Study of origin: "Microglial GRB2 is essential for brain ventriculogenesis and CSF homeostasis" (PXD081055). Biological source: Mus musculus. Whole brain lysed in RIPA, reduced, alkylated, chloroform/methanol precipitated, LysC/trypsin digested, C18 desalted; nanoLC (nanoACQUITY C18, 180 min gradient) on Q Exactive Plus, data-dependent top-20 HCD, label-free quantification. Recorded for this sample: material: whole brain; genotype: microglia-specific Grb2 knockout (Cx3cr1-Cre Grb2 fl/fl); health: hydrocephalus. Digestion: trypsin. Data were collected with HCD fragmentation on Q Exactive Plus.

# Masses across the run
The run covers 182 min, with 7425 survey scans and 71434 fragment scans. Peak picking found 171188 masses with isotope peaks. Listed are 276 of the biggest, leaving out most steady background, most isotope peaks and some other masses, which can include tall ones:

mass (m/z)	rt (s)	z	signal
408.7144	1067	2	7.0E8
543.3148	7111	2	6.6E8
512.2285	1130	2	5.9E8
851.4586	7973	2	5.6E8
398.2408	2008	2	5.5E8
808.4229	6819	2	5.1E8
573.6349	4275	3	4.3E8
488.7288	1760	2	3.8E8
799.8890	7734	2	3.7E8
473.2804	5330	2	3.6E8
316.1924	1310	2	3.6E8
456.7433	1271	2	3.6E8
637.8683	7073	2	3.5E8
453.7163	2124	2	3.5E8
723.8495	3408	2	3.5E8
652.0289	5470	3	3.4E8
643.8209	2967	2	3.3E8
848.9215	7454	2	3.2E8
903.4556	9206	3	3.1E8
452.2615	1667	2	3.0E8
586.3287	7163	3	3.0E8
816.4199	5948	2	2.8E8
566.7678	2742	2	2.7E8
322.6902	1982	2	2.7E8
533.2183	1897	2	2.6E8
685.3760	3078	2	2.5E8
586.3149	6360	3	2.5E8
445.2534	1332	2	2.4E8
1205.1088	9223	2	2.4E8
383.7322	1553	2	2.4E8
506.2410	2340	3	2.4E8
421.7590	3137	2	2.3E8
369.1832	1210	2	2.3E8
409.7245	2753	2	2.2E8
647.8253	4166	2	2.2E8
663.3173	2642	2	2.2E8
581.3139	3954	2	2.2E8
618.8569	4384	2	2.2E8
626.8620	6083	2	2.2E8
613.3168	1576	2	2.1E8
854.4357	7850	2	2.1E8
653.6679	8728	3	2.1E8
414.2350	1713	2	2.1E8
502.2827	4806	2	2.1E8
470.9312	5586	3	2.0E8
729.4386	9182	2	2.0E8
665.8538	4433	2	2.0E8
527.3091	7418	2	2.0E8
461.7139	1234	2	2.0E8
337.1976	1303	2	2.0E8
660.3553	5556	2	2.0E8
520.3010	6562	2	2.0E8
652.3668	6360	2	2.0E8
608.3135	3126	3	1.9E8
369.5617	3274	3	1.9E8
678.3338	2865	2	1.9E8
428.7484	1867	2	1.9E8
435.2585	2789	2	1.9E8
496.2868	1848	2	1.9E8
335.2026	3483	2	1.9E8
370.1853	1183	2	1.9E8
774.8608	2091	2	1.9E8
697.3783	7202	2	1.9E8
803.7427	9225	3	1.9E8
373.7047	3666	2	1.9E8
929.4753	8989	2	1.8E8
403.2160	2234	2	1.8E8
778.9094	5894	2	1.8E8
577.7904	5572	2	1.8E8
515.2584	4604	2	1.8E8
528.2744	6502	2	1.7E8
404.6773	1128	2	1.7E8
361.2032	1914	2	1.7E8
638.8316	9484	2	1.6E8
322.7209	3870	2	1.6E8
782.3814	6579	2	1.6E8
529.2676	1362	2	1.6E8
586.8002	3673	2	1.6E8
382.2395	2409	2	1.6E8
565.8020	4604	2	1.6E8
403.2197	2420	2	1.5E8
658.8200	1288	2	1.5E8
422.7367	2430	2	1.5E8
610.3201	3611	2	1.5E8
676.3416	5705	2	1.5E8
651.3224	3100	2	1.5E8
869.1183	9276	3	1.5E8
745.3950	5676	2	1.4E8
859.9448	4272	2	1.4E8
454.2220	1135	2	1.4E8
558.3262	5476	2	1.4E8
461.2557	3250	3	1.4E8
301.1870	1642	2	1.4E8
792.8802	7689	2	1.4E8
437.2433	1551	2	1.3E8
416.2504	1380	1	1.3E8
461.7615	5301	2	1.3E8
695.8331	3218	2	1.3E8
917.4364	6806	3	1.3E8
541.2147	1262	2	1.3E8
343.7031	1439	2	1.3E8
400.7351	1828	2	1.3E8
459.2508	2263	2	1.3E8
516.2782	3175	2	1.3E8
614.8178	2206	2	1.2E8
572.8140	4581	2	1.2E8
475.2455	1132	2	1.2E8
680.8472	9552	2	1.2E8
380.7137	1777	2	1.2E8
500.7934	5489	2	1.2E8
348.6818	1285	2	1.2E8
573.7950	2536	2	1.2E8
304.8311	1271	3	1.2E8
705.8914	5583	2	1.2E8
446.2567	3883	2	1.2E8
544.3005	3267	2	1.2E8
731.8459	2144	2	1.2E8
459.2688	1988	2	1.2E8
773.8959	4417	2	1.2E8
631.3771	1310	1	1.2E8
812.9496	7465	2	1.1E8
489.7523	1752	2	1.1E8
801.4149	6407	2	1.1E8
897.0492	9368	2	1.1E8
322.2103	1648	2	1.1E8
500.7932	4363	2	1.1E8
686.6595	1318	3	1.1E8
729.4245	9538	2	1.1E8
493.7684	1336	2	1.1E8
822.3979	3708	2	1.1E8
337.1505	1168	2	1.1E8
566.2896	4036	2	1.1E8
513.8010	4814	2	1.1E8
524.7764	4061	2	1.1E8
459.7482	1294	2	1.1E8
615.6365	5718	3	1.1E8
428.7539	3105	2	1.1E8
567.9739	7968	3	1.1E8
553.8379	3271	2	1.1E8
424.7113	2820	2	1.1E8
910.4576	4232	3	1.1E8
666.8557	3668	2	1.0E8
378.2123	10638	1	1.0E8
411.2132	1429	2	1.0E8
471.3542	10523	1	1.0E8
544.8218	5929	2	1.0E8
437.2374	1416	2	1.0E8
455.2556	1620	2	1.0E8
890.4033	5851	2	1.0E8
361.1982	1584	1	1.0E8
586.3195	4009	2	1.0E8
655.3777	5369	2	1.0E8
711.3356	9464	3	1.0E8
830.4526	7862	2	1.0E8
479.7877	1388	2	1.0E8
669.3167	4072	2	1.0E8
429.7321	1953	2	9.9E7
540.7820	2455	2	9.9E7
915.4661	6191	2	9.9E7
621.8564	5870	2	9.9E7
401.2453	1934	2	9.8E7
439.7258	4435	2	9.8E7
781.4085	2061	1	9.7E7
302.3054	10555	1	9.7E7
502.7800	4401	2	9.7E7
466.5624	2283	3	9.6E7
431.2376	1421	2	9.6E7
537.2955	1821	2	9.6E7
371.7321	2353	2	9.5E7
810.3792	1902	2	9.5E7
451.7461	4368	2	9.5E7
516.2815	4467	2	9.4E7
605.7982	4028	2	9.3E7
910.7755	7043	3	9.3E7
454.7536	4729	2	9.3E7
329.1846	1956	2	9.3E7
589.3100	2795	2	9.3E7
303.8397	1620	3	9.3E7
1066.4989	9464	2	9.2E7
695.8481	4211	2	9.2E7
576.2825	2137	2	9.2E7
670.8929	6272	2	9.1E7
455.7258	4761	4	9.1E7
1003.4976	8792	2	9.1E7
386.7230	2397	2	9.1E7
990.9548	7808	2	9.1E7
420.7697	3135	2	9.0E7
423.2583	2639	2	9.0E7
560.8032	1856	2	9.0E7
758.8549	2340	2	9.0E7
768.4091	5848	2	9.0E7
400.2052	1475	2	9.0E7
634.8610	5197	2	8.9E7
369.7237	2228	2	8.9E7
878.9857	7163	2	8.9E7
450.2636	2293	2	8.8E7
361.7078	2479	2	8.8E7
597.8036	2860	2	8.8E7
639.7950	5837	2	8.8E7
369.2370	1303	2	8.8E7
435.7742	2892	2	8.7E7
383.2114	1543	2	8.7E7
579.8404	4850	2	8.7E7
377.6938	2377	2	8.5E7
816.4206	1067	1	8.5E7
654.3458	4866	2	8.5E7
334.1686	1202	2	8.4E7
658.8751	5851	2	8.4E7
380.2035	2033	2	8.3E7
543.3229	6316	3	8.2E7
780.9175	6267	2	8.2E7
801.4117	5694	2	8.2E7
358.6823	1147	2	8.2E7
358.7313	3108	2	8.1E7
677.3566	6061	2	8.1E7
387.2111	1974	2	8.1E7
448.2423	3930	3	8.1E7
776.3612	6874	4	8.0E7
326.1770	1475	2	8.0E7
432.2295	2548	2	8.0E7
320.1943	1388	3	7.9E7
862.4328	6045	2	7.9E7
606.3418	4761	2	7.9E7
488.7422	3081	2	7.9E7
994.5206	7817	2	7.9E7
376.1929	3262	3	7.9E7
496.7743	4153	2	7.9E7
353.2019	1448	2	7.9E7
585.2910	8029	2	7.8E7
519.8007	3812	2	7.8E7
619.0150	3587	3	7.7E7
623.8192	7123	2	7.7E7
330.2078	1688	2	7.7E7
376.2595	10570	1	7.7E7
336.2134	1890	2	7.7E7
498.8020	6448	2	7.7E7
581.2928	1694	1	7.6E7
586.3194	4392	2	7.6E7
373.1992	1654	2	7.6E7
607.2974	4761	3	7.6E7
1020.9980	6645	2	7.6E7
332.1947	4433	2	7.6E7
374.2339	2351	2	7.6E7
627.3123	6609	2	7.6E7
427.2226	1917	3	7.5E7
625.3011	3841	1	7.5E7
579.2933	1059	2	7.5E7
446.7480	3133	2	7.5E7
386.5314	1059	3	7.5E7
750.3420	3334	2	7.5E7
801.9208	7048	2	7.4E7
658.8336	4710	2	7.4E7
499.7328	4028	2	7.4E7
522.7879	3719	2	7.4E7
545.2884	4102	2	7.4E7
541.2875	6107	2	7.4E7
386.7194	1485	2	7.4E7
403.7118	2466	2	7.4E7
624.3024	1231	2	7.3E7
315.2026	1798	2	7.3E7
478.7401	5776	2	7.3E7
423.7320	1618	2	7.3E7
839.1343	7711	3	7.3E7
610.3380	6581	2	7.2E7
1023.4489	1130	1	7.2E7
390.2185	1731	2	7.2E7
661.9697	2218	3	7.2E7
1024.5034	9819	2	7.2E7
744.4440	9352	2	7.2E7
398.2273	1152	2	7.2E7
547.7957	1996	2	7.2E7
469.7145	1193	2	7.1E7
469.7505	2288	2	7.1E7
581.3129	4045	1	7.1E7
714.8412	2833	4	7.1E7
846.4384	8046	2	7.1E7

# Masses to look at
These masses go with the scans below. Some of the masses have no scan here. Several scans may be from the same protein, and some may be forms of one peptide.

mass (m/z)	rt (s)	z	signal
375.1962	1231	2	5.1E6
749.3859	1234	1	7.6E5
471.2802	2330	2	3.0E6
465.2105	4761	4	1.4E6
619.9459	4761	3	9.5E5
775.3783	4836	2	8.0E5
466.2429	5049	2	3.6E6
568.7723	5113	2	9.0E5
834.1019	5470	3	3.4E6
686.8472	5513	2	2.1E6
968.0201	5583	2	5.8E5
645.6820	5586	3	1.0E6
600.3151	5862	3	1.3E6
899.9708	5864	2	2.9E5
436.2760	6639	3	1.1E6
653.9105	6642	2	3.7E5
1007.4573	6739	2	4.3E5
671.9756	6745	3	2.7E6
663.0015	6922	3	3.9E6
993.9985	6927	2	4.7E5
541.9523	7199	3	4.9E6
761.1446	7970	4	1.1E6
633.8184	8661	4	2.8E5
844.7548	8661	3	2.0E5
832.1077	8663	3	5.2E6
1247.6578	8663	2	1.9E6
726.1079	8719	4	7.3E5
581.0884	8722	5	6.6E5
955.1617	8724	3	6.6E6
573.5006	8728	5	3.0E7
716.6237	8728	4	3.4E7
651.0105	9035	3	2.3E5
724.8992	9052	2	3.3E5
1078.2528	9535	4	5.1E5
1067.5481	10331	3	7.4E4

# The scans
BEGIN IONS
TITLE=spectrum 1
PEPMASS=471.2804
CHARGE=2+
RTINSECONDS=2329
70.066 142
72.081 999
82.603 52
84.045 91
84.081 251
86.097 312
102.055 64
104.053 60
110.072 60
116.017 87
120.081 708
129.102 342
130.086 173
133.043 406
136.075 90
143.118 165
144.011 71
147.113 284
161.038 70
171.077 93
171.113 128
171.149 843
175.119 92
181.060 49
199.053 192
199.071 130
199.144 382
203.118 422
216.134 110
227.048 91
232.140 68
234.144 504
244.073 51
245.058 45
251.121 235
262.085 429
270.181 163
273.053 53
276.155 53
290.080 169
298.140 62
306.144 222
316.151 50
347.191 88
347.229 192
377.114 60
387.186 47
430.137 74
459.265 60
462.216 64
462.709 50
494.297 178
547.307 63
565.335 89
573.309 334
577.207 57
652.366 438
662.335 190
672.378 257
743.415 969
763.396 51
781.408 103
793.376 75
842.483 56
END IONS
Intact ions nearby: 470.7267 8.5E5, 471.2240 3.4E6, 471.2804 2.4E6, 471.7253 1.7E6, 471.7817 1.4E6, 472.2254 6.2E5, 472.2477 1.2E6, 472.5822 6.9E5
Best candidate: VVAVNNIGR
Match confidence: 0.99
Protein: Receptor-type tyrosine-protein phosphatase delta (Ptprd, Q64487)
Marked peaks: {"72.081": "imm. V", "743.415": "y7", "171.149": "a2", "199.144": "b2", "573.309": "y5", "86.097": "imm. L/I", "672.378": "y6", "270.181": "b3", "175.119": "y1", "232.140": "y2", "459.265": "y4", "842.483": "y8"}
Likely interfering peptide: C(+57.02)ESAFLSK/2 at m/z 471.22, with y1 147.113, y2 234.144, b2 290.080, y3 347.229, b3 377.114, y4 494.297, y5 565.335, y6 652.366, y7 781.408

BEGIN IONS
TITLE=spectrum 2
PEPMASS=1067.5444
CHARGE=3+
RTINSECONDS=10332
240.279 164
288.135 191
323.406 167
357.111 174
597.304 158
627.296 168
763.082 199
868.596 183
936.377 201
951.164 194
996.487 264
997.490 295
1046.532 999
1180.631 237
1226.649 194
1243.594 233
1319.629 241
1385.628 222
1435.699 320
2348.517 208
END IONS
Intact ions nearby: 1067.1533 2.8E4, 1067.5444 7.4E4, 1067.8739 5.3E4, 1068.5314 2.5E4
Best candidate: unknown

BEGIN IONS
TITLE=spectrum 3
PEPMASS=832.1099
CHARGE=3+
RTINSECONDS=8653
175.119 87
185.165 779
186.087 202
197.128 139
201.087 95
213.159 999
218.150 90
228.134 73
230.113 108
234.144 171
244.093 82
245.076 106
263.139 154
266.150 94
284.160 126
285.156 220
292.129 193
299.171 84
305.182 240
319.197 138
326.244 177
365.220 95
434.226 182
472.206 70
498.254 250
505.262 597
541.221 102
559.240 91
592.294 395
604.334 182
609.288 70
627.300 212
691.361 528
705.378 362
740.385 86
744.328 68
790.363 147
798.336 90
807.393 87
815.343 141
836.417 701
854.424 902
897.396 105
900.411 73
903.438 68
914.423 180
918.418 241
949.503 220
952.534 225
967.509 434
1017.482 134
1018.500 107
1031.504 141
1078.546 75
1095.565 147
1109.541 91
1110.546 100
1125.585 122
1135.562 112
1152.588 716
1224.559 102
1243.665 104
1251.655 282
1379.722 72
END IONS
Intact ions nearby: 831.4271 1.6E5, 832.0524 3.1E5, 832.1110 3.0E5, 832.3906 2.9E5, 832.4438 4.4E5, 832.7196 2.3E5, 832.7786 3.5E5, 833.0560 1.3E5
Best candidate: VILPVSVDEYQVGQLYSVAEASK
Match confidence: 0.99
Protein: Phosphatidylinositol transfer protein alpha isoform (Pitpna, P53810)
Marked peaks: {"213.159": "b2", "854.424": "y8", "185.165": "a2", "1152.588": "y11", "836.417": "y15²⁺", "505.262": "y5", "691.361": "y7", "967.509": "y9", "1251.655": "y12", "498.254": "internal PVSVD", "305.182": "y3", "952.534": "b9", "949.503": "y9-H2O", "285.156": "internal QVG", "627.300": "internal PVSVDE", "186.087": "internal GQ", "292.129": "internal YQ", "434.226": "y4", "604.334": "y6", "326.244": "b3", "234.144": "y2", "1095.565": "y10", "197.128": "internal PV", "284.160": "internal PVS", "1135.562": "y11-NH3", "245.076": "internal DE", "1243.665": "b11", "201.087": "internal AE", "266.150": "internal PVS-H2O", "299.171": "internal GQL", "1078.546": "y10-NH3", "228.134": "internal QV", "1379.722": "y13"}

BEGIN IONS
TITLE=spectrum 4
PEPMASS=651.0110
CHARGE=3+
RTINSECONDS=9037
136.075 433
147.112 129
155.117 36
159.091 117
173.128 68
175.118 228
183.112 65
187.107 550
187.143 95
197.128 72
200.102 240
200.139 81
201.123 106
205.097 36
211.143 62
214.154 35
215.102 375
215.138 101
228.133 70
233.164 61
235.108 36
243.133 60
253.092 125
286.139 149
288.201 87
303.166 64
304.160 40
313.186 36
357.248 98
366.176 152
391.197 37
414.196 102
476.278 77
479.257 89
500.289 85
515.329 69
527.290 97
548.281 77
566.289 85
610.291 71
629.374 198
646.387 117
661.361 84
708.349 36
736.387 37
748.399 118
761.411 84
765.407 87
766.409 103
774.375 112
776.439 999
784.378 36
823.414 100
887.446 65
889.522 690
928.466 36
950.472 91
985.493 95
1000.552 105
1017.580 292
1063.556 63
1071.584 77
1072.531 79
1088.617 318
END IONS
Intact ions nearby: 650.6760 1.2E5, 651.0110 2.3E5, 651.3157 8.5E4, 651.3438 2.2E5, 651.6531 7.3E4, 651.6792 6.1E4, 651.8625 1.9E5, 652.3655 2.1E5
Best candidate: DHLLSISLSGYINYLDK
Match confidence: 0.99
Protein: WD repeat-containing protein 1 (Wdr1, O88342)
Marked peaks: {"136.075": "imm. Y", "366.176": "b3", "147.112": "y1", "253.092": "b2", "748.399": "b7-H2O", "766.409": "b7", "985.493": "y8", "479.257": "b4", "765.407": "y6", "566.289": "b5", "661.361": "b6-H2O", "1072.531": "y9", "548.281": "b5-H2O", "928.466": "y7"}
Likely interfering peptide: DVAQIFNNILR/2 at m/z 651.86, with y1 175.118, b2 215.102, b3 286.139, y2 288.201, b4 414.196, y4 515.329, y6 776.439, y7 889.522, y8 1017.580, y9 1088.617

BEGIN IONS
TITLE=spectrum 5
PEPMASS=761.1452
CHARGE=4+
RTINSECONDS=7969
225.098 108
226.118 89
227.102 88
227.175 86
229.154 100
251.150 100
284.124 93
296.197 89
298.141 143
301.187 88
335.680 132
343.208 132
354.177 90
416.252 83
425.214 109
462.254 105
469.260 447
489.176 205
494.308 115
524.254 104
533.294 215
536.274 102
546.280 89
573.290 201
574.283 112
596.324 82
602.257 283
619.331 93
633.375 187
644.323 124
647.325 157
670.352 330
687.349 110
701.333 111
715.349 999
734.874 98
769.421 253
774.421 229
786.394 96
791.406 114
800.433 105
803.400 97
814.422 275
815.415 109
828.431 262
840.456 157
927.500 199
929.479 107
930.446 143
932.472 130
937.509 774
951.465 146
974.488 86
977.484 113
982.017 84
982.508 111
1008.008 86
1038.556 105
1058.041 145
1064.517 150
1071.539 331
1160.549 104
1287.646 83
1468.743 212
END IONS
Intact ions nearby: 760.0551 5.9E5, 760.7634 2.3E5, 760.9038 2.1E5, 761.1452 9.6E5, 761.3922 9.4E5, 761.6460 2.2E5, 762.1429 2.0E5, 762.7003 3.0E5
Best candidate: LLSHC(+47.98)LLVTLASHHPADFTPAVHASLDK
Match confidence: 0.85
Protein: Hemoglobin subunit alpha (Hba, P01942) (or a close relative)
Marked peaks: {"715.349": "b6", "937.509": "y9", "469.260": "y9²⁺", "670.352": "y6", "602.257": "b5", "828.431": "b7", "769.421": "y7", "533.294": "y5", "1468.743": "y14", "489.176": "internal LSHC(+47.98)", "927.500": "b8", "840.456": "y8", "1058.041": "y20²⁺", "335.680": "y6²⁺", "791.406": "b22³⁺", "687.349": "a6", "225.098": "internal SH", "1038.556": "y10", "800.433": "a7", "462.254": "y4", "734.874": "y14²⁺", "803.400": "y15²⁺", "284.124": "internal PAD", "296.197": "b3-H2O", "227.175": "b2", "1287.646": "y24-NH3²⁺"}

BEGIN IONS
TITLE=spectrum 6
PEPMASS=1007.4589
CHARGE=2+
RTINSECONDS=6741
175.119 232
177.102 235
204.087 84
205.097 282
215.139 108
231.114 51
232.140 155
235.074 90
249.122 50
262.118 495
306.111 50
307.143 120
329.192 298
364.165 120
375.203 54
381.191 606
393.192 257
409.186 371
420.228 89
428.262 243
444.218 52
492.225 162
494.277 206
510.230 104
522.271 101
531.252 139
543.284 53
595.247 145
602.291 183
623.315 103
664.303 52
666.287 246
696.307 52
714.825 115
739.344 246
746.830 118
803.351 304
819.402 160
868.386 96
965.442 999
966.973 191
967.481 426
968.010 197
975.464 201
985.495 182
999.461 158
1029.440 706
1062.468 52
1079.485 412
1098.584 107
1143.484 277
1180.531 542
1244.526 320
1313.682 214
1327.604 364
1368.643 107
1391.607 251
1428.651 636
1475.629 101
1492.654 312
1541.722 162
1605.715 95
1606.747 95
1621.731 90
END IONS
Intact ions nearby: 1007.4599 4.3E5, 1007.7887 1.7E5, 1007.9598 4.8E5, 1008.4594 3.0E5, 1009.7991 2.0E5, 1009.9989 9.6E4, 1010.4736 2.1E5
Best candidate: GFGFITFTNPEHASDAM(+15.99)R
Match confidence: 0.99
Protein: RNA-binding protein 3 (Rbm3, O89086)
Marked peaks: {"965.442": "y9-CH4SO", "1029.440": "y9", "1428.651": "y13-CH4SO", "381.191": "a4", "1180.531": "y11-CH4SO", "262.118": "b3", "967.481": "b9-H2O", "1079.485": "y10-CH4SO", "409.186": "b4", "1327.604": "y12-CH4SO", "1244.526": "y11", "1492.654": "y13", "803.351": "y7", "329.192": "y3-CH4SO", "205.097": "b2", "1143.484": "y10", "393.192": "y3", "1391.607": "y12", "739.344": "y7-CH4SO", "666.287": "y6", "177.102": "a2", "175.119": "y1", "494.277": "a5", "975.464": "prec-CH4SO²⁺", "602.291": "y6-CH4SO", "985.495": "b9", "595.247": "y5", "531.252": "y5-CH4SO", "746.830": "y13²⁺", "714.825": "y13-CH4SO²⁺", "215.139": "internal IT", "623.315": "b6", "522.271": "b5", "1475.629": "y13-NH3", "868.386": "y15-NH3²⁺", "1605.715": "y14", "1621.731": "b15", "664.303": "y12-CH4SO²⁺", "696.307": "y12²⁺", "444.218": "y4-CH4SO", "231.114": "internal TF-H2O", "249.122": "internal TF"}

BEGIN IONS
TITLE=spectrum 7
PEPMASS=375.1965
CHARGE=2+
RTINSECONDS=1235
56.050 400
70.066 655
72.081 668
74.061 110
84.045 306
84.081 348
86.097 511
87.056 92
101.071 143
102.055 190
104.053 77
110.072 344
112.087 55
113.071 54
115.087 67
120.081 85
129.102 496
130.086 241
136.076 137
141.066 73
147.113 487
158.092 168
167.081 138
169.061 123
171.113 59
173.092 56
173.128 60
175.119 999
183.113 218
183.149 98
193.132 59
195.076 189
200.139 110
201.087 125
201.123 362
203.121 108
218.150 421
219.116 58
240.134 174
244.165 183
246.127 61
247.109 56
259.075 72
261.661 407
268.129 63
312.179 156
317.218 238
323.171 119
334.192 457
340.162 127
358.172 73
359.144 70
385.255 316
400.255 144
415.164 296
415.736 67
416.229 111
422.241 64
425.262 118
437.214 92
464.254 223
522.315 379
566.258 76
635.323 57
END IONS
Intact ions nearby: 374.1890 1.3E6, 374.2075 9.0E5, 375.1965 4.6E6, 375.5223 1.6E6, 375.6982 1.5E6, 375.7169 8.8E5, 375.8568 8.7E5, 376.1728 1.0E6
Best candidate: EGVM(+15.99)VAK
Match confidence: 0.99
Protein: Plectin (Plec, Q9QXS1) (or a close relative)
Marked peaks: {"72.081": "imm. V", "129.102": "y1-H2O", "147.113": "y1", "218.150": "y2", "201.123": "y2-NH3", "84.081": "imm. K-NH3", "84.045": "imm. E-H2O", "415.164": "b4-H2O", "130.086": "y1-NH3", "317.218": "y3", "464.254": "y4", "102.055": "a1", "400.255": "y4-CH4SO", "169.061": "b2-H2O", "200.139": "y2-H2O", "104.053": "imm. M", "268.129": "b3-H2O"}

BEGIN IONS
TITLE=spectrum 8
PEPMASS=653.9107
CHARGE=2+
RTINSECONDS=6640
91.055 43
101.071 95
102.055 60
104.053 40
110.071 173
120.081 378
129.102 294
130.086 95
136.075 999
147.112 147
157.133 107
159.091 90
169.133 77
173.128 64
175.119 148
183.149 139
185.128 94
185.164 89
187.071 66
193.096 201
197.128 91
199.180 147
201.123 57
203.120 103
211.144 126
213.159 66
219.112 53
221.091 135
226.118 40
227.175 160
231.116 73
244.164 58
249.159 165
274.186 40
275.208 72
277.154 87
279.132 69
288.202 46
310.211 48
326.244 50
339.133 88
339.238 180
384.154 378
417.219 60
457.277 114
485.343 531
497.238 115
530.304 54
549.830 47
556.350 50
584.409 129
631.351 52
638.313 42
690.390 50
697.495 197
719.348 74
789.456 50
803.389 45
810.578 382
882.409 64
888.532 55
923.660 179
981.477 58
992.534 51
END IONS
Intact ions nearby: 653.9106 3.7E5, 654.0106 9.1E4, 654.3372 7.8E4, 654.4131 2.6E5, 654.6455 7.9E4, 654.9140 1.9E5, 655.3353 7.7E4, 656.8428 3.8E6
Best candidate: GYYIIIVPLKK
Match confidence: 0.99
Protein: Receptor-type tyrosine-protein phosphatase delta (Ptprd, Q64487)
Marked peaks: {"136.075": "imm. Y", "485.343": "y4", "810.578": "y7", "384.154": "b3", "129.102": "y1-H2O", "193.096": "a2", "697.495": "y6", "339.238": "internal PLK", "923.660": "y8", "249.159": "internal YI-CO", "227.175": "internal II", "147.112": "y1", "199.180": "internal II-CO", "183.149": "internal PL-CO", "221.091": "b2", "584.409": "y5", "211.144": "internal PL", "497.238": "b4", "130.086": "y1-NH3", "197.128": "internal VP", "185.164": "internal IV-CO", "277.154": "internal YI", "169.133": "internal VP-CO", "275.208": "y2", "213.159": "internal IV", "326.244": "internal IIV", "310.211": "internal IVP"}

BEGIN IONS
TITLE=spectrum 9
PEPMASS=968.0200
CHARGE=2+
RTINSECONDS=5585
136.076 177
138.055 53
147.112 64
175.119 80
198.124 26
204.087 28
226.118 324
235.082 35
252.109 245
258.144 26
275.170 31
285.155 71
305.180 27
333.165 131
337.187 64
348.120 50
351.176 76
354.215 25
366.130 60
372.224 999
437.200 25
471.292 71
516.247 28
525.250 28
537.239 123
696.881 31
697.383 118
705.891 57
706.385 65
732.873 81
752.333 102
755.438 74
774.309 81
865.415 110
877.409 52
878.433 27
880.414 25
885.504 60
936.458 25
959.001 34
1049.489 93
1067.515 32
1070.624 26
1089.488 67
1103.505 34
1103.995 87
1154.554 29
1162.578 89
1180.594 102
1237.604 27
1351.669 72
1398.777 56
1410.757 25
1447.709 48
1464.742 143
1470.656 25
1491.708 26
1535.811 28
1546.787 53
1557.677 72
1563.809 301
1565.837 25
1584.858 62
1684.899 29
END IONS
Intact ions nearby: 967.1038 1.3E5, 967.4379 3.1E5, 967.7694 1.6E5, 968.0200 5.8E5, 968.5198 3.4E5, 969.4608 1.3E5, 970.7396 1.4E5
Best candidate: HNVADSQITTIGNLVPQK
Match confidence: 0.99
Protein: Receptor-type tyrosine-protein phosphatase delta (Ptprd, Q64487)
Marked peaks: {"372.224": "y3", "226.118": "internal PQ", "1563.809": "b15", "252.109": "b2", "1464.742": "b14", "333.165": "b3-H2O", "537.239": "b5", "865.415": "b8", "1180.594": "b11", "752.333": "b7", "1049.489": "b10-H2O", "1162.578": "b11-H2O", "732.873": "b14²⁺", "351.176": "b3", "755.438": "y7", "1351.669": "b13", "471.292": "y4", "285.155": "internal NVA", "147.112": "y1", "1584.858": "y15", "1398.777": "y13", "1546.787": "b15-NH3", "1447.709": "b14-NH3", "235.082": "b2-NH3", "959.001": "prec-H2O²⁺", "1067.515": "b10", "275.170": "y2", "525.250": "b10-H2O²⁺", "1535.811": "a15", "1237.604": "b12", "1070.624": "y10", "258.144": "y2-NH3", "198.124": "internal PQ-CO", "354.215": "y3-H2O"}

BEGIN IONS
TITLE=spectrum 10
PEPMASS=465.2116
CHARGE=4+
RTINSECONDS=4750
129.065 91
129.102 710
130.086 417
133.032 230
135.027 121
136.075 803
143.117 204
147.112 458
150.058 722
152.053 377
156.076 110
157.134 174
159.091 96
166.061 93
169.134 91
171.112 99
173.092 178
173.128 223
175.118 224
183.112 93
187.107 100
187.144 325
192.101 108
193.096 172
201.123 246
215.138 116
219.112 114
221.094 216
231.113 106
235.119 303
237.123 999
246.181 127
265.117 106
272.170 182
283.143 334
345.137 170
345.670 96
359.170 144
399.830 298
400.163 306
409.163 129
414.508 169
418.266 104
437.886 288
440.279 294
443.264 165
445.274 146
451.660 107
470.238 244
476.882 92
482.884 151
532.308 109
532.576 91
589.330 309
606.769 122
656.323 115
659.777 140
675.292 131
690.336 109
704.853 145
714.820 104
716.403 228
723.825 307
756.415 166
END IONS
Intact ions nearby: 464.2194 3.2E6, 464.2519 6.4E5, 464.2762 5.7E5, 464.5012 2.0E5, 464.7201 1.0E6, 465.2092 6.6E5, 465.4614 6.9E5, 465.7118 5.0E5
Best candidate: TYFPHFDVSHGSAQVK with a calcium ion in place of two protons (+37.947 Da) (unlocalised)
Match confidence: 0.90
Protein: Hemoglobin subunit alpha (Hba, P01942) (or a close relative)
Marked peaks: {"237.123": "a2", "136.075": "imm. Y", "129.102": "y1-H2O", "147.112": "y1", "130.086": "y1-NH3", "589.330": "y6", "723.825": "y13²⁺", "482.884": "y13³⁺", "445.274": "y4", "675.292": "y12²⁺", "246.181": "y2", "606.769": "y11²⁺", "532.308": "y5", "265.117": "b2", "714.820": "y13-H2O²⁺"}

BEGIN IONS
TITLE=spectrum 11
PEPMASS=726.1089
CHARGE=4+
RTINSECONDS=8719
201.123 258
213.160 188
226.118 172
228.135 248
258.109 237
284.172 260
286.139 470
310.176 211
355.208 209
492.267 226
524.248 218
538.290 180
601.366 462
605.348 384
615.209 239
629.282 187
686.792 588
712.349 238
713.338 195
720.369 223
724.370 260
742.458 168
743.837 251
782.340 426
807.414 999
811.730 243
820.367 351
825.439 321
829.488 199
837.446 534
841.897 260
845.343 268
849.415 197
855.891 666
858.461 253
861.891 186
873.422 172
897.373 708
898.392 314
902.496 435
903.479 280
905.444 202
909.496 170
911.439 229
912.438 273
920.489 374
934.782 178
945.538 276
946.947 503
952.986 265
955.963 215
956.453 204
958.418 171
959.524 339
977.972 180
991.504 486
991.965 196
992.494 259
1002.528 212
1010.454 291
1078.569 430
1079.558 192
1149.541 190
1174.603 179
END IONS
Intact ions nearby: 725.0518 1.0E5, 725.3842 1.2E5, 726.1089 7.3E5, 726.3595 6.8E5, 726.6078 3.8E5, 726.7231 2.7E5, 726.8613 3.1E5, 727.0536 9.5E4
Best candidate: VADALANAAGHLDDLPGALSALSDLHAHK + a calcium ion in place of two protons (+37.947 Da) (site open)
Match confidence: 0.90
Protein: a variant or close relative of Hemoglobin subunit alpha (Hba, P01942)
Marked peaks: {"807.414": "y7", "855.891": "b18²⁺", "686.792": "b14²⁺", "946.947": "b20-H2O²⁺", "991.504": "b11", "286.139": "b3", "902.496": "y8-H2O", "1078.569": "y10", "605.348": "y5", "920.489": "y8", "820.367": "b17²⁺", "903.479": "y8-NH3", "912.438": "b19²⁺", "284.172": "y2", "841.897": "y16²⁺", "201.123": "internal LS", "258.109": "internal ADA", "492.267": "y4", "720.369": "y6", "955.963": "b20²⁺", "355.208": "y3", "1174.603": "y11-NH3", "934.782": "y28³⁺", "873.422": "b27³⁺", "226.118": "internal PGA"}

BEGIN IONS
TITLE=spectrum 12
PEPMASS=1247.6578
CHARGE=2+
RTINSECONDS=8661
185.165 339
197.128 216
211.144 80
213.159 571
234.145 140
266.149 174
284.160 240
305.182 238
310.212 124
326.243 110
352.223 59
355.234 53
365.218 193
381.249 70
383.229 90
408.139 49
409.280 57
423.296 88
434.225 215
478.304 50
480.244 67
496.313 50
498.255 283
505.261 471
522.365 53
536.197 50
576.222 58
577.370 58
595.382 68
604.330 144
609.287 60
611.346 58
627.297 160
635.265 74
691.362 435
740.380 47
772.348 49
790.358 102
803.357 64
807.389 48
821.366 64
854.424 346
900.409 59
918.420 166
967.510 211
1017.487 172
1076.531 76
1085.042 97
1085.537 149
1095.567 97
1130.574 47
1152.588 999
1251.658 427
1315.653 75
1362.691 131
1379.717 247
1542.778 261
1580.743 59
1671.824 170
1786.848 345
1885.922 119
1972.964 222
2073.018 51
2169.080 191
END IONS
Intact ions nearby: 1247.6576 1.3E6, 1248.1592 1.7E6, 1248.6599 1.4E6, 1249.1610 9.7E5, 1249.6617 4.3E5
Same neutral mass as scan 3, at another charge and at about the same time. Shared peaks include scan 3's y6, y7, y8, y9, y10, y11, y12 and y13.
Best candidate: VILPVSVDEYQVGQLYSVAEASK
Match confidence: 0.99
Protein: Phosphatidylinositol transfer protein alpha isoform (Pitpna, P53810)
Marked peaks: {"1152.588": "y11", "213.159": "b2", "505.261": "y5", "691.362": "y7", "1251.658": "y12", "854.424": "y8", "1786.848": "y16", "185.165": "a2", "498.255": "internal PVSVD", "1542.778": "y14", "1379.717": "y13", "284.160": "internal PVS", "305.182": "y3", "1972.964": "y18", "197.128": "internal PV", "434.225": "y4", "967.510": "y9", "2169.080": "y20", "266.149": "internal PVS-H2O", "1671.824": "y15", "627.297": "internal PVSVDE", "1085.537": "y20²⁺+i", "604.330": "y6", "234.145": "y2", "1362.691": "y13-NH3", "310.212": "internal LPV", "1885.922": "y17", "326.243": "b3", "1095.567": "y10", "1085.042": "y20²⁺", "383.229": "internal PVSV", "423.296": "b4", "211.144": "internal LP", "1076.531": "y20-NH3²⁺", "522.365": "b5", "536.197": "internal DEYQ", "408.139": "internal DEY"}

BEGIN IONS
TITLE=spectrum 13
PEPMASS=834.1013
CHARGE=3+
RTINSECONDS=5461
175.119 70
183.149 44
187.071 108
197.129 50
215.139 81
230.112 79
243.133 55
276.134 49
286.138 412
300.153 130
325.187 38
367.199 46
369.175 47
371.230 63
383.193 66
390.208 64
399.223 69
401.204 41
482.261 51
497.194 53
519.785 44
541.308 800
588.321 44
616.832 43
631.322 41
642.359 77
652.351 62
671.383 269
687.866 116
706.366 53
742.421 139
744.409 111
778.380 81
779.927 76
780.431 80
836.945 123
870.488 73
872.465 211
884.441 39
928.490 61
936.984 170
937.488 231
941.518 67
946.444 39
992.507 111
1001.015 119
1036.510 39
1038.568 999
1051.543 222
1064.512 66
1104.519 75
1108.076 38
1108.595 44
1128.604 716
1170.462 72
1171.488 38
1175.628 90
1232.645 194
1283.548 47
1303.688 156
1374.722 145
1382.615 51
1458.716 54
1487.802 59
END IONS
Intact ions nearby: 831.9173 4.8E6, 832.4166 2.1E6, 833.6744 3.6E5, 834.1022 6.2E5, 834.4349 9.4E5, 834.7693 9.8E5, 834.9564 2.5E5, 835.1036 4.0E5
Best candidate: VGELTQEANALAAGHPAQAPAINTR
Match confidence: 0.99
Protein: Spectrin beta chain (Sptbn2, Q68FG2)
Marked peaks: {"1038.568": "y10", "286.138": "b3", "671.383": "y6", "937.488": "y19²⁺+i", "1051.543": "y21²⁺", "872.465": "y18²⁺", "1232.645": "y12", "936.984": "y19²⁺", "1303.688": "y13", "1374.722": "y14", "742.421": "y7", "300.153": "internal GEL", "836.945": "y17²⁺", "1001.015": "y20²⁺", "687.866": "y14²⁺", "744.409": "y15²⁺", "992.507": "y20-NH3²⁺", "187.071": "internal GE", "1175.628": "y11", "215.139": "internal LT", "780.431": "y16²⁺+i", "230.112": "internal TQ", "779.927": "y16²⁺", "870.488": "y8", "175.119": "y1", "399.223": "b4", "941.518": "y9", "390.208": "y3", "371.230": "a4", "652.351": "y13²⁺", "1487.802": "y15", "243.133": "internal EL", "482.261": "b5-H2O", "197.129": "internal LT-H2O", "588.321": "y11²⁺", "519.785": "y10²⁺", "616.832": "y12²⁺", "401.204": "internal GELT", "1108.076": "y22²⁺"}

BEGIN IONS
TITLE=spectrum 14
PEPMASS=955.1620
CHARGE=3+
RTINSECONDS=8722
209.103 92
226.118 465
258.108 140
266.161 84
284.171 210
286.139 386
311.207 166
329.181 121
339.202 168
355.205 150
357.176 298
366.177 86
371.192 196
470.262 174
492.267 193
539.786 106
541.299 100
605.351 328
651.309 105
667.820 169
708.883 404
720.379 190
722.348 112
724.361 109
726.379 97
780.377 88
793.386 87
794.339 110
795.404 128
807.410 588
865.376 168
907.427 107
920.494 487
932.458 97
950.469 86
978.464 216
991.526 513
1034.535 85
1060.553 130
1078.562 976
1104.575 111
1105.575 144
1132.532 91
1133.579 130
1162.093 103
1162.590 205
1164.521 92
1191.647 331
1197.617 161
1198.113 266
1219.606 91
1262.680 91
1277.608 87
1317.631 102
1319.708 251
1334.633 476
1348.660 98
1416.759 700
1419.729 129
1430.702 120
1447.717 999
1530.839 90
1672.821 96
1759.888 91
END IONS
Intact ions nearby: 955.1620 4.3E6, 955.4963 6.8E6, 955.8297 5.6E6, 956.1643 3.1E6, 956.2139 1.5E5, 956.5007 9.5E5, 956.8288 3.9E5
Against scan 11, this peptide measures about 37.94 Da lighter. Recurring here: scan 11's y2, y3, y4, y5, y6, y7, y8 and y10. Shifted by that mass, divided by the ion's charge: that scan's b14²⁺ to 667.820.
Best candidate: VADALANAAGHLDDLPGALSALSDLHAHK
Match confidence: 0.99
Protein: a variant or close relative of Hemoglobin subunit alpha (Hba, P01942)
Marked peaks: {"1447.717": "b15", "1078.562": "y10", "1416.759": "y14", "807.410": "y7", "991.526": "y9", "920.494": "y8", "1334.633": "b14", "226.118": "internal PGA", "708.883": "y14²⁺", "286.139": "b3", "1191.647": "y11", "605.351": "y5", "357.176": "b4", "1198.113": "y24²⁺+i", "1319.708": "y13", "284.171": "y2", "1162.590": "y23²⁺+i", "371.192": "internal ADAL", "492.267": "y4", "720.379": "y6", "470.262": "b5", "667.820": "b14²⁺", "339.202": "internal LPGA", "1197.617": "y24²⁺", "355.205": "y3", "1105.575": "b12+i", "258.108": "internal ADA", "1060.553": "y10-H2O", "1419.729": "a15", "329.181": "a4", "1430.702": "b15-NH3", "1104.575": "b12", "724.361": "b15²⁺", "539.786": "y10²⁺", "1162.093": "y23²⁺", "541.299": "b6", "726.379": "b8", "1672.821": "b18", "209.103": "internal HA", "1759.888": "y17", "1262.680": "y12", "1219.606": "b13", "366.177": "internal HLD", "266.161": "y2-H2O"}

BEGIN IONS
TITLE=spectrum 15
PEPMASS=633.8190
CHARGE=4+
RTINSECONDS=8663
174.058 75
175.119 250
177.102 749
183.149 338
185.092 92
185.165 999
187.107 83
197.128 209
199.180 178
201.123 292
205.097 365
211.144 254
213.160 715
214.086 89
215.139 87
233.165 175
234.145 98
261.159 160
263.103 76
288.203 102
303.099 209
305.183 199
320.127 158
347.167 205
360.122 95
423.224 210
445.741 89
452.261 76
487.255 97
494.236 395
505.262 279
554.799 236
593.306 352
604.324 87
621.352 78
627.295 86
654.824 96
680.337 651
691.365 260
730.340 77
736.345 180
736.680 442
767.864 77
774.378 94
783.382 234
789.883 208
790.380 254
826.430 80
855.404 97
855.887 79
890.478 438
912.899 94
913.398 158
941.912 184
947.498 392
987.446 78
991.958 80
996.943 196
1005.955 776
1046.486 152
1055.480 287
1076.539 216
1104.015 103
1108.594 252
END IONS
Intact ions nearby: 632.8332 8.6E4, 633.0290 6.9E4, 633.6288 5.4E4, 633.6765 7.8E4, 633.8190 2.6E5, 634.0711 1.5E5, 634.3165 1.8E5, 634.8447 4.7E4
Relative to scan 3, this peptide measures about 37.94 Da heavier. Shared peaks include that scan's b2, y2, y3, y5, y6 and y7. Shifted by that mass, divided by the ion's charge: that scan's y15²⁺ to 855.404.
Best candidate: VILPVSVDEYQVGQLYSVAEASK, carrying a calcium ion in place of two protons (+37.947 Da) at an undetermined site
Match confidence: 0.90
Protein: Phosphatidylinositol transfer protein alpha isoform (Pitpna, P53810)
Marked peaks: {"185.165": "a2", "1005.955": "y18²⁺", "213.160": "b2", "1055.480": "y19²⁺", "505.262": "y5", "691.365": "y7", "305.183": "y3", "996.943": "y18-H2O²⁺", "913.398": "y16²⁺+i", "1046.486": "y19-H2O²⁺", "1104.015": "y20²⁺", "234.145": "y2", "855.404": "y15²⁺", "487.255": "y5-H2O", "912.899": "y16²⁺", "604.324": "y6"}

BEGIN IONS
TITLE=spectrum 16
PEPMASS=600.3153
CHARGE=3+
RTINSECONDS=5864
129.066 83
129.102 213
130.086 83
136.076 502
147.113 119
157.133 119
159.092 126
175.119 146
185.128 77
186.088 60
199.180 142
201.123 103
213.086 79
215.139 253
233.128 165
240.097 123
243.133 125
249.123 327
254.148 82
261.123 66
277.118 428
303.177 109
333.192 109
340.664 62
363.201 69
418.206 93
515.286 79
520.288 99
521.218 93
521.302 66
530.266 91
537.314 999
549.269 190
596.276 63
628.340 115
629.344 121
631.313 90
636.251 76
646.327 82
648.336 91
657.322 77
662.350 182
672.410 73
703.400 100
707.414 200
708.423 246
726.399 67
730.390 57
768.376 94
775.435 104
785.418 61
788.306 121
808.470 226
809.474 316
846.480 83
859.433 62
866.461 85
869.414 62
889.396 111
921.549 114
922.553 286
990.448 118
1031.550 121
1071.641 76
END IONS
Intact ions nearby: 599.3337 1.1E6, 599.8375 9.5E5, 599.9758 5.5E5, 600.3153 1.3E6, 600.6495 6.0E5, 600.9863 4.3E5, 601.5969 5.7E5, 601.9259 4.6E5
Best candidate: LEDKNPAGGAALLSEWK
Match confidence: 0.99
Protein: Sphingomyelin phosphodiesterase 3 (Smpd3, Q9JJY3)
Marked peaks: {"215.139": "a2", "129.102": "y1-H2O", "549.269": "y4", "662.350": "y5", "159.092": "imm. W", "243.133": "b2", "1031.550": "y10", "147.113": "y1", "333.192": "y2", "775.435": "y6", "648.336": "y13-H2O²⁺", "846.480": "y7", "130.086": "y1-NH3", "340.664": "b6-NH3²⁺"}

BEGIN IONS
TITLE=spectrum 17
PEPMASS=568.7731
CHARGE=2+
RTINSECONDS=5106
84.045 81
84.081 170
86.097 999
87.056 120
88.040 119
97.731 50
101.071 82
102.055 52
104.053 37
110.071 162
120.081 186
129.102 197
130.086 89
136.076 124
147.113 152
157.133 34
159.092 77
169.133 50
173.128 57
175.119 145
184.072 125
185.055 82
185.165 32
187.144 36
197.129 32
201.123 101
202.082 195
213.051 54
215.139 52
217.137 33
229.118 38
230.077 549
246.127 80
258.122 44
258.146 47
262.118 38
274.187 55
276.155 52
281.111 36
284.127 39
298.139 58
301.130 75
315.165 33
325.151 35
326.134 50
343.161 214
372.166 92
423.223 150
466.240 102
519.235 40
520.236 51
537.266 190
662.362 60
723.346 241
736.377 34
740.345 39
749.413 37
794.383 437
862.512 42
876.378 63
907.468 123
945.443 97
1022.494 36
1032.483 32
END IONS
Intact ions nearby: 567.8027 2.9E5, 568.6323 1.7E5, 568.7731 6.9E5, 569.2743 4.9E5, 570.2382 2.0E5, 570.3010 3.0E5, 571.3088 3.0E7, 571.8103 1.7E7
Best candidate: NDIAWNFEK
Match confidence: 0.99
Protein: Glutathione peroxidase 1 (Gpx1, P11352)
Marked peaks: {"86.097": "imm. L/I", "230.077": "b2", "794.383": "y6", "723.346": "y5", "343.161": "b3", "129.102": "y1-H2O", "202.082": "a2", "537.266": "y4", "120.081": "imm. F", "84.081": "imm. K-NH3", "147.113": "y1", "423.223": "y3", "907.468": "y7", "87.056": "a1", "88.040": "imm. D", "201.123": "internal DI-CO", "372.166": "internal AWN", "130.086": "y1-NH3", "84.045": "imm. E-H2O", "159.092": "imm. W", "301.130": "internal WN", "213.051": "b2-NH3", "102.055": "imm. E", "276.155": "y2", "520.236": "y4-NH3", "326.134": "b3-NH3", "258.146": "y2-H2O", "258.122": "internal AW", "519.235": "internal AWNF", "262.118": "internal NF", "229.118": "internal DI", "1022.494": "y8", "325.151": "b3-H2O", "315.165": "a3"}

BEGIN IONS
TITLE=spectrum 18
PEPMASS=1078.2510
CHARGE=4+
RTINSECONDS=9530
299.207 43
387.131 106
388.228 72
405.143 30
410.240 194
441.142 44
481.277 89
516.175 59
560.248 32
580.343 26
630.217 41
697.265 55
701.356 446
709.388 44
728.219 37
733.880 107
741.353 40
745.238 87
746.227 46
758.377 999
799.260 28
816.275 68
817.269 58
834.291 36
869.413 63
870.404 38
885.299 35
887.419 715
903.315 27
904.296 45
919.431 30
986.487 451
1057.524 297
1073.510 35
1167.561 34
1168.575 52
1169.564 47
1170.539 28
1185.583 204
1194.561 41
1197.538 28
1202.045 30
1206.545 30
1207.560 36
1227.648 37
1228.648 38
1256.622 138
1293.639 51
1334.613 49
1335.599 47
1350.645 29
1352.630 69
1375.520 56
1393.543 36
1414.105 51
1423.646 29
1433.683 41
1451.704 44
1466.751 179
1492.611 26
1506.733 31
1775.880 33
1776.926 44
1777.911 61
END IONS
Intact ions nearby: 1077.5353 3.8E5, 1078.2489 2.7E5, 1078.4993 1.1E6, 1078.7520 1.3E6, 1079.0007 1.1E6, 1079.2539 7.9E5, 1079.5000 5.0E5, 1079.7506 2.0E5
Best candidate: EM(+15.99)QENDASMQNVVFDYLHATAFQGTPLAQAVEGPSENVR
Match confidence: 0.90
Protein: Cytochrome b-c1 complex subunit 1, mitochondrial (Uqcrc1, Q9CZ13)
Marked peaks: {"758.377": "y7", "887.419": "y8", "986.487": "y9", "701.356": "y6", "1057.524": "y10", "1185.583": "y11", "410.240": "internal PLAQ", "1466.751": "y14", "1256.622": "y12", "733.880": "y14²⁺", "387.131": "b3-H2O", "481.277": "internal PLAQA", "745.238": "b6-H2O", "388.228": "y3", "816.275": "b7-H2O", "869.413": "y8-H2O", "516.175": "b4-H2O", "817.269": "b7-NH3", "1375.520": "b12-H2O", "1414.105": "b25-NH3²⁺", "746.227": "b6-NH3", "904.296": "b8-NH3", "630.217": "b5-H2O", "741.353": "y7-NH3", "1393.543": "b12", "834.291": "b7", "405.143": "b3", "903.315": "b8-H2O", "1492.611": "b13", "580.343": "internal PLAQAV"}

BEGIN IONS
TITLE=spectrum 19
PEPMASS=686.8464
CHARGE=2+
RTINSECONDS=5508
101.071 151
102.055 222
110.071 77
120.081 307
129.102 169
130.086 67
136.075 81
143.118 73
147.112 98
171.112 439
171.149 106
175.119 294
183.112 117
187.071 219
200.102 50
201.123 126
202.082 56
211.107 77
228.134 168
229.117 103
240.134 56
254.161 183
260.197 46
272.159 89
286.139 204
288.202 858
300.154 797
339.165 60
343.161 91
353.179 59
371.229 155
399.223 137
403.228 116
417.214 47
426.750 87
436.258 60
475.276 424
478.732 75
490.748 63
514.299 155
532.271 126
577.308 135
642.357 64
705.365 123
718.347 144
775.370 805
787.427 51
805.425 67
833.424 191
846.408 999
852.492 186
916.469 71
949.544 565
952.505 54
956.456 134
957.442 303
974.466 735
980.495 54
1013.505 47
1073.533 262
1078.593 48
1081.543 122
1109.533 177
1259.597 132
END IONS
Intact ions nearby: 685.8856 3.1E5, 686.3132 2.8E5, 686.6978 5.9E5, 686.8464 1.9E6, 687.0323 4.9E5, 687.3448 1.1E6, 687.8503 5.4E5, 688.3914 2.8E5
Best candidate: LGEVQAGWEDLR
Match confidence: 0.99
Protein: Spectrin beta chain (Sptbn2, Q68FG2)
Marked peaks: {"846.408": "y7", "288.202": "y2", "775.370": "y6", "300.154": "b3", "974.466": "y8", "171.112": "b2", "957.442": "y8-NH3", "175.119": "y1", "1073.533": "y9", "102.055": "imm. E", "187.071": "internal GE", "286.139": "internal GEV", "228.134": "internal VQ", "371.229": "a4", "101.071": "imm. Q", "718.347": "y5", "399.223": "b4", "956.456": "y8-H2O", "1259.597": "y11", "532.271": "y4", "201.123": "internal EV-CO", "403.228": "y3", "229.117": "internal EV", "272.159": "a3", "211.107": "internal EV-H2O", "478.732": "y8-H2O²⁺", "143.118": "a2", "200.102": "internal QA"}
Likely interfering peptide: RPPPEQQFEPPLQPLER/3 at m/z 686.70, with b2 254.161, y4 514.299, b5 577.308, y5 642.357, b6 705.365, b7 833.424, y7 852.492, y8 949.544, b8 980.495, y9 1078.593, b9 1109.533

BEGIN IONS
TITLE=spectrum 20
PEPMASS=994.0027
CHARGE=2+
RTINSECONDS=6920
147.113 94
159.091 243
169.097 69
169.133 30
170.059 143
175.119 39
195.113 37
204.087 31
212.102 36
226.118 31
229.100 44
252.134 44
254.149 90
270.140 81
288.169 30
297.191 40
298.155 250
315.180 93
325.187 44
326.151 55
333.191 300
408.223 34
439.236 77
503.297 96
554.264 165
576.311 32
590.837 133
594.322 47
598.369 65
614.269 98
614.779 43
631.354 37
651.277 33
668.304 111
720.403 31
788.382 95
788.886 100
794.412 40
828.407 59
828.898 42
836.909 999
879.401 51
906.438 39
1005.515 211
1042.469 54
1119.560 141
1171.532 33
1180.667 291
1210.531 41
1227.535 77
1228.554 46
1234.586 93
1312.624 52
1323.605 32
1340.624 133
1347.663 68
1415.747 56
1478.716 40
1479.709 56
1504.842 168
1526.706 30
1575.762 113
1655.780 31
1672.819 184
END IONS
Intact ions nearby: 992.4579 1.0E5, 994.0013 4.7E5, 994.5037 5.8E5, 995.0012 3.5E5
Best candidate: WKPPMIDNPNYQGIWK
Match confidence: 0.99
Protein: Calnexin (Canx, P35564)
Marked peaks: {"836.909": "y14²⁺", "333.191": "y2", "298.155": "b2-NH3", "159.091": "imm. W", "1005.515": "y8", "1672.819": "y14", "554.264": "internal PPMID", "1119.560": "y9", "1575.762": "y13", "668.304": "internal PPMIDN", "788.886": "y13²⁺+i", "503.297": "y4", "788.382": "y13²⁺", "147.113": "y1", "315.180": "b2", "1234.586": "y10", "439.236": "internal PPMI", "1347.663": "y11", "828.407": "y14-NH3²⁺", "1479.709": "y12+i", "326.151": "internal PPM", "229.100": "internal PM", "1478.716": "y12", "794.412": "y6", "631.354": "y5", "195.113": "internal PP", "212.102": "internal NP", "1655.780": "y14-NH3"}

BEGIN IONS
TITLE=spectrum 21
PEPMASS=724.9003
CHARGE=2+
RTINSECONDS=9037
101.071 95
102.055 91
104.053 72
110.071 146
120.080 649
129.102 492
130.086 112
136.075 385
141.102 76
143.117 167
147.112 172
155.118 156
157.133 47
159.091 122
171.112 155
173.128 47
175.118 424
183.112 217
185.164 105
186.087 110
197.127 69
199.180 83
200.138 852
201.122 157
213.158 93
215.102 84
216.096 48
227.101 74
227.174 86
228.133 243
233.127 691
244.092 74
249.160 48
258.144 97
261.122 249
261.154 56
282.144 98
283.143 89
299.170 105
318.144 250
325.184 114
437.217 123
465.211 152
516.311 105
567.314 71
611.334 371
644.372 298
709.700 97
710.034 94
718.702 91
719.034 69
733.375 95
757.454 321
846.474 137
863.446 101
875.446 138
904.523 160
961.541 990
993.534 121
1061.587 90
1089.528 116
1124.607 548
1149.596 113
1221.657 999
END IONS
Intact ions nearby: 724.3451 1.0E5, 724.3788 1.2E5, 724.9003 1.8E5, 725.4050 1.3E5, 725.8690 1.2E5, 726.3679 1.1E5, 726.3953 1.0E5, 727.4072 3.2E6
Best candidate: NLPYGFIQELVR
Match confidence: 0.99
Protein: Ubiquitin conjugation factor E4 B (Ube4b, Q9ES00)
Marked peaks: {"1221.657": "y10", "961.541": "y8", "200.138": "a2", "233.127": "internal PY-CO", "120.080": "imm. F", "1124.607": "y9", "175.118": "y1", "136.075": "imm. Y", "611.334": "y10²⁺", "757.454": "y6", "644.372": "y5", "318.144": "internal PYG", "261.122": "internal PY", "228.133": "b2", "904.523": "y7", "465.211": "internal PYGF", "325.184": "b3", "516.311": "y4", "185.164": "internal LV-CO", "101.071": "imm. Q", "213.158": "internal LV", "102.055": "imm. E"}

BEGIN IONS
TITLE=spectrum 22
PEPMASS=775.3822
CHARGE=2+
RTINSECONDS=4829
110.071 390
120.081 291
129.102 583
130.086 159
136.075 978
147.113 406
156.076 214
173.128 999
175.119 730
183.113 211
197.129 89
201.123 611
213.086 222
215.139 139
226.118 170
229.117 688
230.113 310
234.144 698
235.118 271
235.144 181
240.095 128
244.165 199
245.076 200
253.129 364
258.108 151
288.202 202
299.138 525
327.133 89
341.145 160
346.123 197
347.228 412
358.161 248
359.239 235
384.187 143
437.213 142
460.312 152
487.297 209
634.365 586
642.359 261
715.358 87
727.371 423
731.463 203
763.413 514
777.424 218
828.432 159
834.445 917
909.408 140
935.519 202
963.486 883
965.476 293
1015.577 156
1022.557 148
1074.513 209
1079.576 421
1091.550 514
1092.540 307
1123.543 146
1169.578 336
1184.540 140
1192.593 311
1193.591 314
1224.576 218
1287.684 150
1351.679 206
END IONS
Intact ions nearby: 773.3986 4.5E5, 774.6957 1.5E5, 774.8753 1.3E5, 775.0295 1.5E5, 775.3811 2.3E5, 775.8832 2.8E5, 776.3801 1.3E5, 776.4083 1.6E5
Best candidate: LDETQEAEFQALR
Match confidence: 0.99
Protein: Isoform 2 of Serine/threonine-protein kinase TAO2 (Taok2, Q6ZQ29-2) (or a close relative)
Marked peaks: {"834.445": "y7", "963.486": "y8", "175.119": "y1", "229.117": "b2", "201.123": "a2", "634.365": "y5", "1091.550": "y9", "763.413": "y6", "1193.591": "y10+i", "1192.593": "y10", "120.081": "imm. F", "358.161": "b3", "359.239": "y3", "1074.513": "y9-NH3", "487.297": "y4", "288.202": "y2", "346.123": "internal DET"}

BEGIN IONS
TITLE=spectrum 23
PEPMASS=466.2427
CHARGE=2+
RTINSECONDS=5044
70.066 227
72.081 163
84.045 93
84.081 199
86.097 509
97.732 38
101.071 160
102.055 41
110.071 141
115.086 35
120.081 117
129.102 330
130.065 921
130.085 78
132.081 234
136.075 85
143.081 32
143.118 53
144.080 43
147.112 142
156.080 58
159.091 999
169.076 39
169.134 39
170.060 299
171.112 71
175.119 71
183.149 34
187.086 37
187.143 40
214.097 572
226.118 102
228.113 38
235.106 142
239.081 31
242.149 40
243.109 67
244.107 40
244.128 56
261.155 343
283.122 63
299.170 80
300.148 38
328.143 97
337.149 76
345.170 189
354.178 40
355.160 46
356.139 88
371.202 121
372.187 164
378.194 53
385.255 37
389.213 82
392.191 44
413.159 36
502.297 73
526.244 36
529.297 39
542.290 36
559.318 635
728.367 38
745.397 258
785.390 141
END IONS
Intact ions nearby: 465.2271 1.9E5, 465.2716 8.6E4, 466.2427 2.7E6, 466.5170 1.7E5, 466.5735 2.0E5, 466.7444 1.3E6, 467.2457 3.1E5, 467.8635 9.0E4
Best candidate: WWGLQNK
Match confidence: 0.99
Protein: Phosphatidylinositol transfer protein alpha isoform (Pitpna, P53810)
Marked peaks: {"159.091": "imm. W", "559.318": "y5", "86.097": "imm. L/I", "261.155": "y2", "129.102": "y1-H2O", "745.397": "y6", "84.081": "imm. K-NH3", "345.170": "a2", "372.187": "y3-NH3", "101.071": "imm. Q", "147.112": "y1", "371.202": "y3-H2O", "84.045": "imm. Q-NH3", "389.213": "y3", "299.170": "internal GLQ", "130.085": "y1-NH3", "502.297": "y4", "244.128": "y2-NH3", "728.367": "y6-NH3", "542.290": "y5-NH3"}

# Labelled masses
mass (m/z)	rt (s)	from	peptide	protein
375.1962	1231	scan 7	EGVM(+15.99)VAK	Plec (or a close relative)
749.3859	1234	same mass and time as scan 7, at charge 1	EGVM(+15.99)VAK	Plec (or a close relative)
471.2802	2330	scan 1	VVAVNNIGR	Ptprd
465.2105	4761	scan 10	TYFPHFDVSHGSAQVK with a calcium ion in place of two protons (+37.947 Da); the site is not settled	Hba (or a close relative)
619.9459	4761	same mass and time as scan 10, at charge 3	TYFPHFDVSHGSAQVK plus a calcium ion in place of two protons (+37.947 Da), site not determined	Hba (or a close relative)
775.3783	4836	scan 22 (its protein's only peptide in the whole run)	LDETQEAEFQALR	Taok2 (or a close relative) (rests on one peptide)
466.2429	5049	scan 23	WWGLQNK	Pitpna
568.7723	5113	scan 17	NDIAWNFEK	Gpx1
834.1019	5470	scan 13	VGELTQEANALAAGHPAQAPAINTR	Sptbn2
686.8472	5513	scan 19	LGEVQAGWEDLR	Sptbn2
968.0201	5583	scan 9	HNVADSQITTIGNLVPQK	Ptprd
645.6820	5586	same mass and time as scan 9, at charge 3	HNVADSQITTIGNLVPQK	Ptprd
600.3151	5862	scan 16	LEDKNPAGGAALLSEWK	Smpd3
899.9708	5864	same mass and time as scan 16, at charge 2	LEDKNPAGGAALLSEWK	Smpd3
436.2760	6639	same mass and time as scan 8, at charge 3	GYYIIIVPLKK	Ptprd
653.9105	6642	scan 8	GYYIIIVPLKK	Ptprd
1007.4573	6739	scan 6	GFGFITFTNPEHASDAM(+15.99)R	Rbm3
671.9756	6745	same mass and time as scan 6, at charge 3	GFGFITFTNPEHASDAM(+15.99)R	Rbm3
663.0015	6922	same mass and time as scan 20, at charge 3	WKPPMIDNPNYQGIWK	Canx
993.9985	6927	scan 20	WKPPMIDNPNYQGIWK	Canx
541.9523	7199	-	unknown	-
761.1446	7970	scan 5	LLSHC(+47.98)LLVTLASHHPADFTPAVHASLDK	Hba (or a close relative)
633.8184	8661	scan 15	VILPVSVDEYQVGQLYSVAEASK, carrying a calcium ion in place of two protons (+37.947 Da) at an undetermined site	Pitpna
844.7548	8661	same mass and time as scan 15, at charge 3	VILPVSVDEYQVGQLYSVAEASK with a calcium ion in place of two protons (+37.947 Da); the site is not settled	Pitpna
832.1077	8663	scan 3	VILPVSVDEYQVGQLYSVAEASK	Pitpna
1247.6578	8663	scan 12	VILPVSVDEYQVGQLYSVAEASK	Pitpna
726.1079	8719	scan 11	VADALANAAGHLDDLPGALSALSDLHAHK plus a calcium ion in place of two protons (+37.947 Da), site not determined	a variant or close relative of Hba
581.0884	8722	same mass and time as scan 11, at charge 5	VADALANAAGHLDDLPGALSALSDLHAHK + a calcium ion in place of two protons (+37.947 Da) (site open)	a variant or close relative of Hba
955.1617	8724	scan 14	VADALANAAGHLDDLPGALSALSDLHAHK	a variant or close relative of Hba
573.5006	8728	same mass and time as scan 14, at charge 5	VADALANAAGHLDDLPGALSALSDLHAHK	a variant or close relative of Hba
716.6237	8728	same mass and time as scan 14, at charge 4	VADALANAAGHLDDLPGALSALSDLHAHK	a variant or close relative of Hba
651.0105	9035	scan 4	DHLLSISLSGYINYLDK	Wdr1
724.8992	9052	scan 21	NLPYGFIQELVR	Ube4b
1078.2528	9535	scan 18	EM(+15.99)QENDASMQNVVFDYLHATAFQGTPLAQAVEGPSENVR	Uqcrc1
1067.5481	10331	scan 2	unknown	-

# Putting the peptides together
- Scans 1, 8 and 9: 3 peptides of Receptor-type tyrosine-protein phosphatase delta (Ptprd, Q64487). These scans cover residues 393-401, 469-486 and 1139-1149 of its 1912 residues.
- Scans 3, 12, 15 and 23: 2 peptides of Phosphatidylinositol transfer protein alpha isoform (Pitpna, P53810). These scans cover residues 9-31 and 203-209 of its 271 residues.
- Scans 5, 10, 11 and 14: 3 peptides of Hemoglobin subunit alpha (Hba, P01942) or of its close relatives.
- Scans 13 and 19: 2 peptides of Spectrin beta chain (Sptbn2, Q68FG2). These scans cover residues 1015-1051 of its 2388 residues.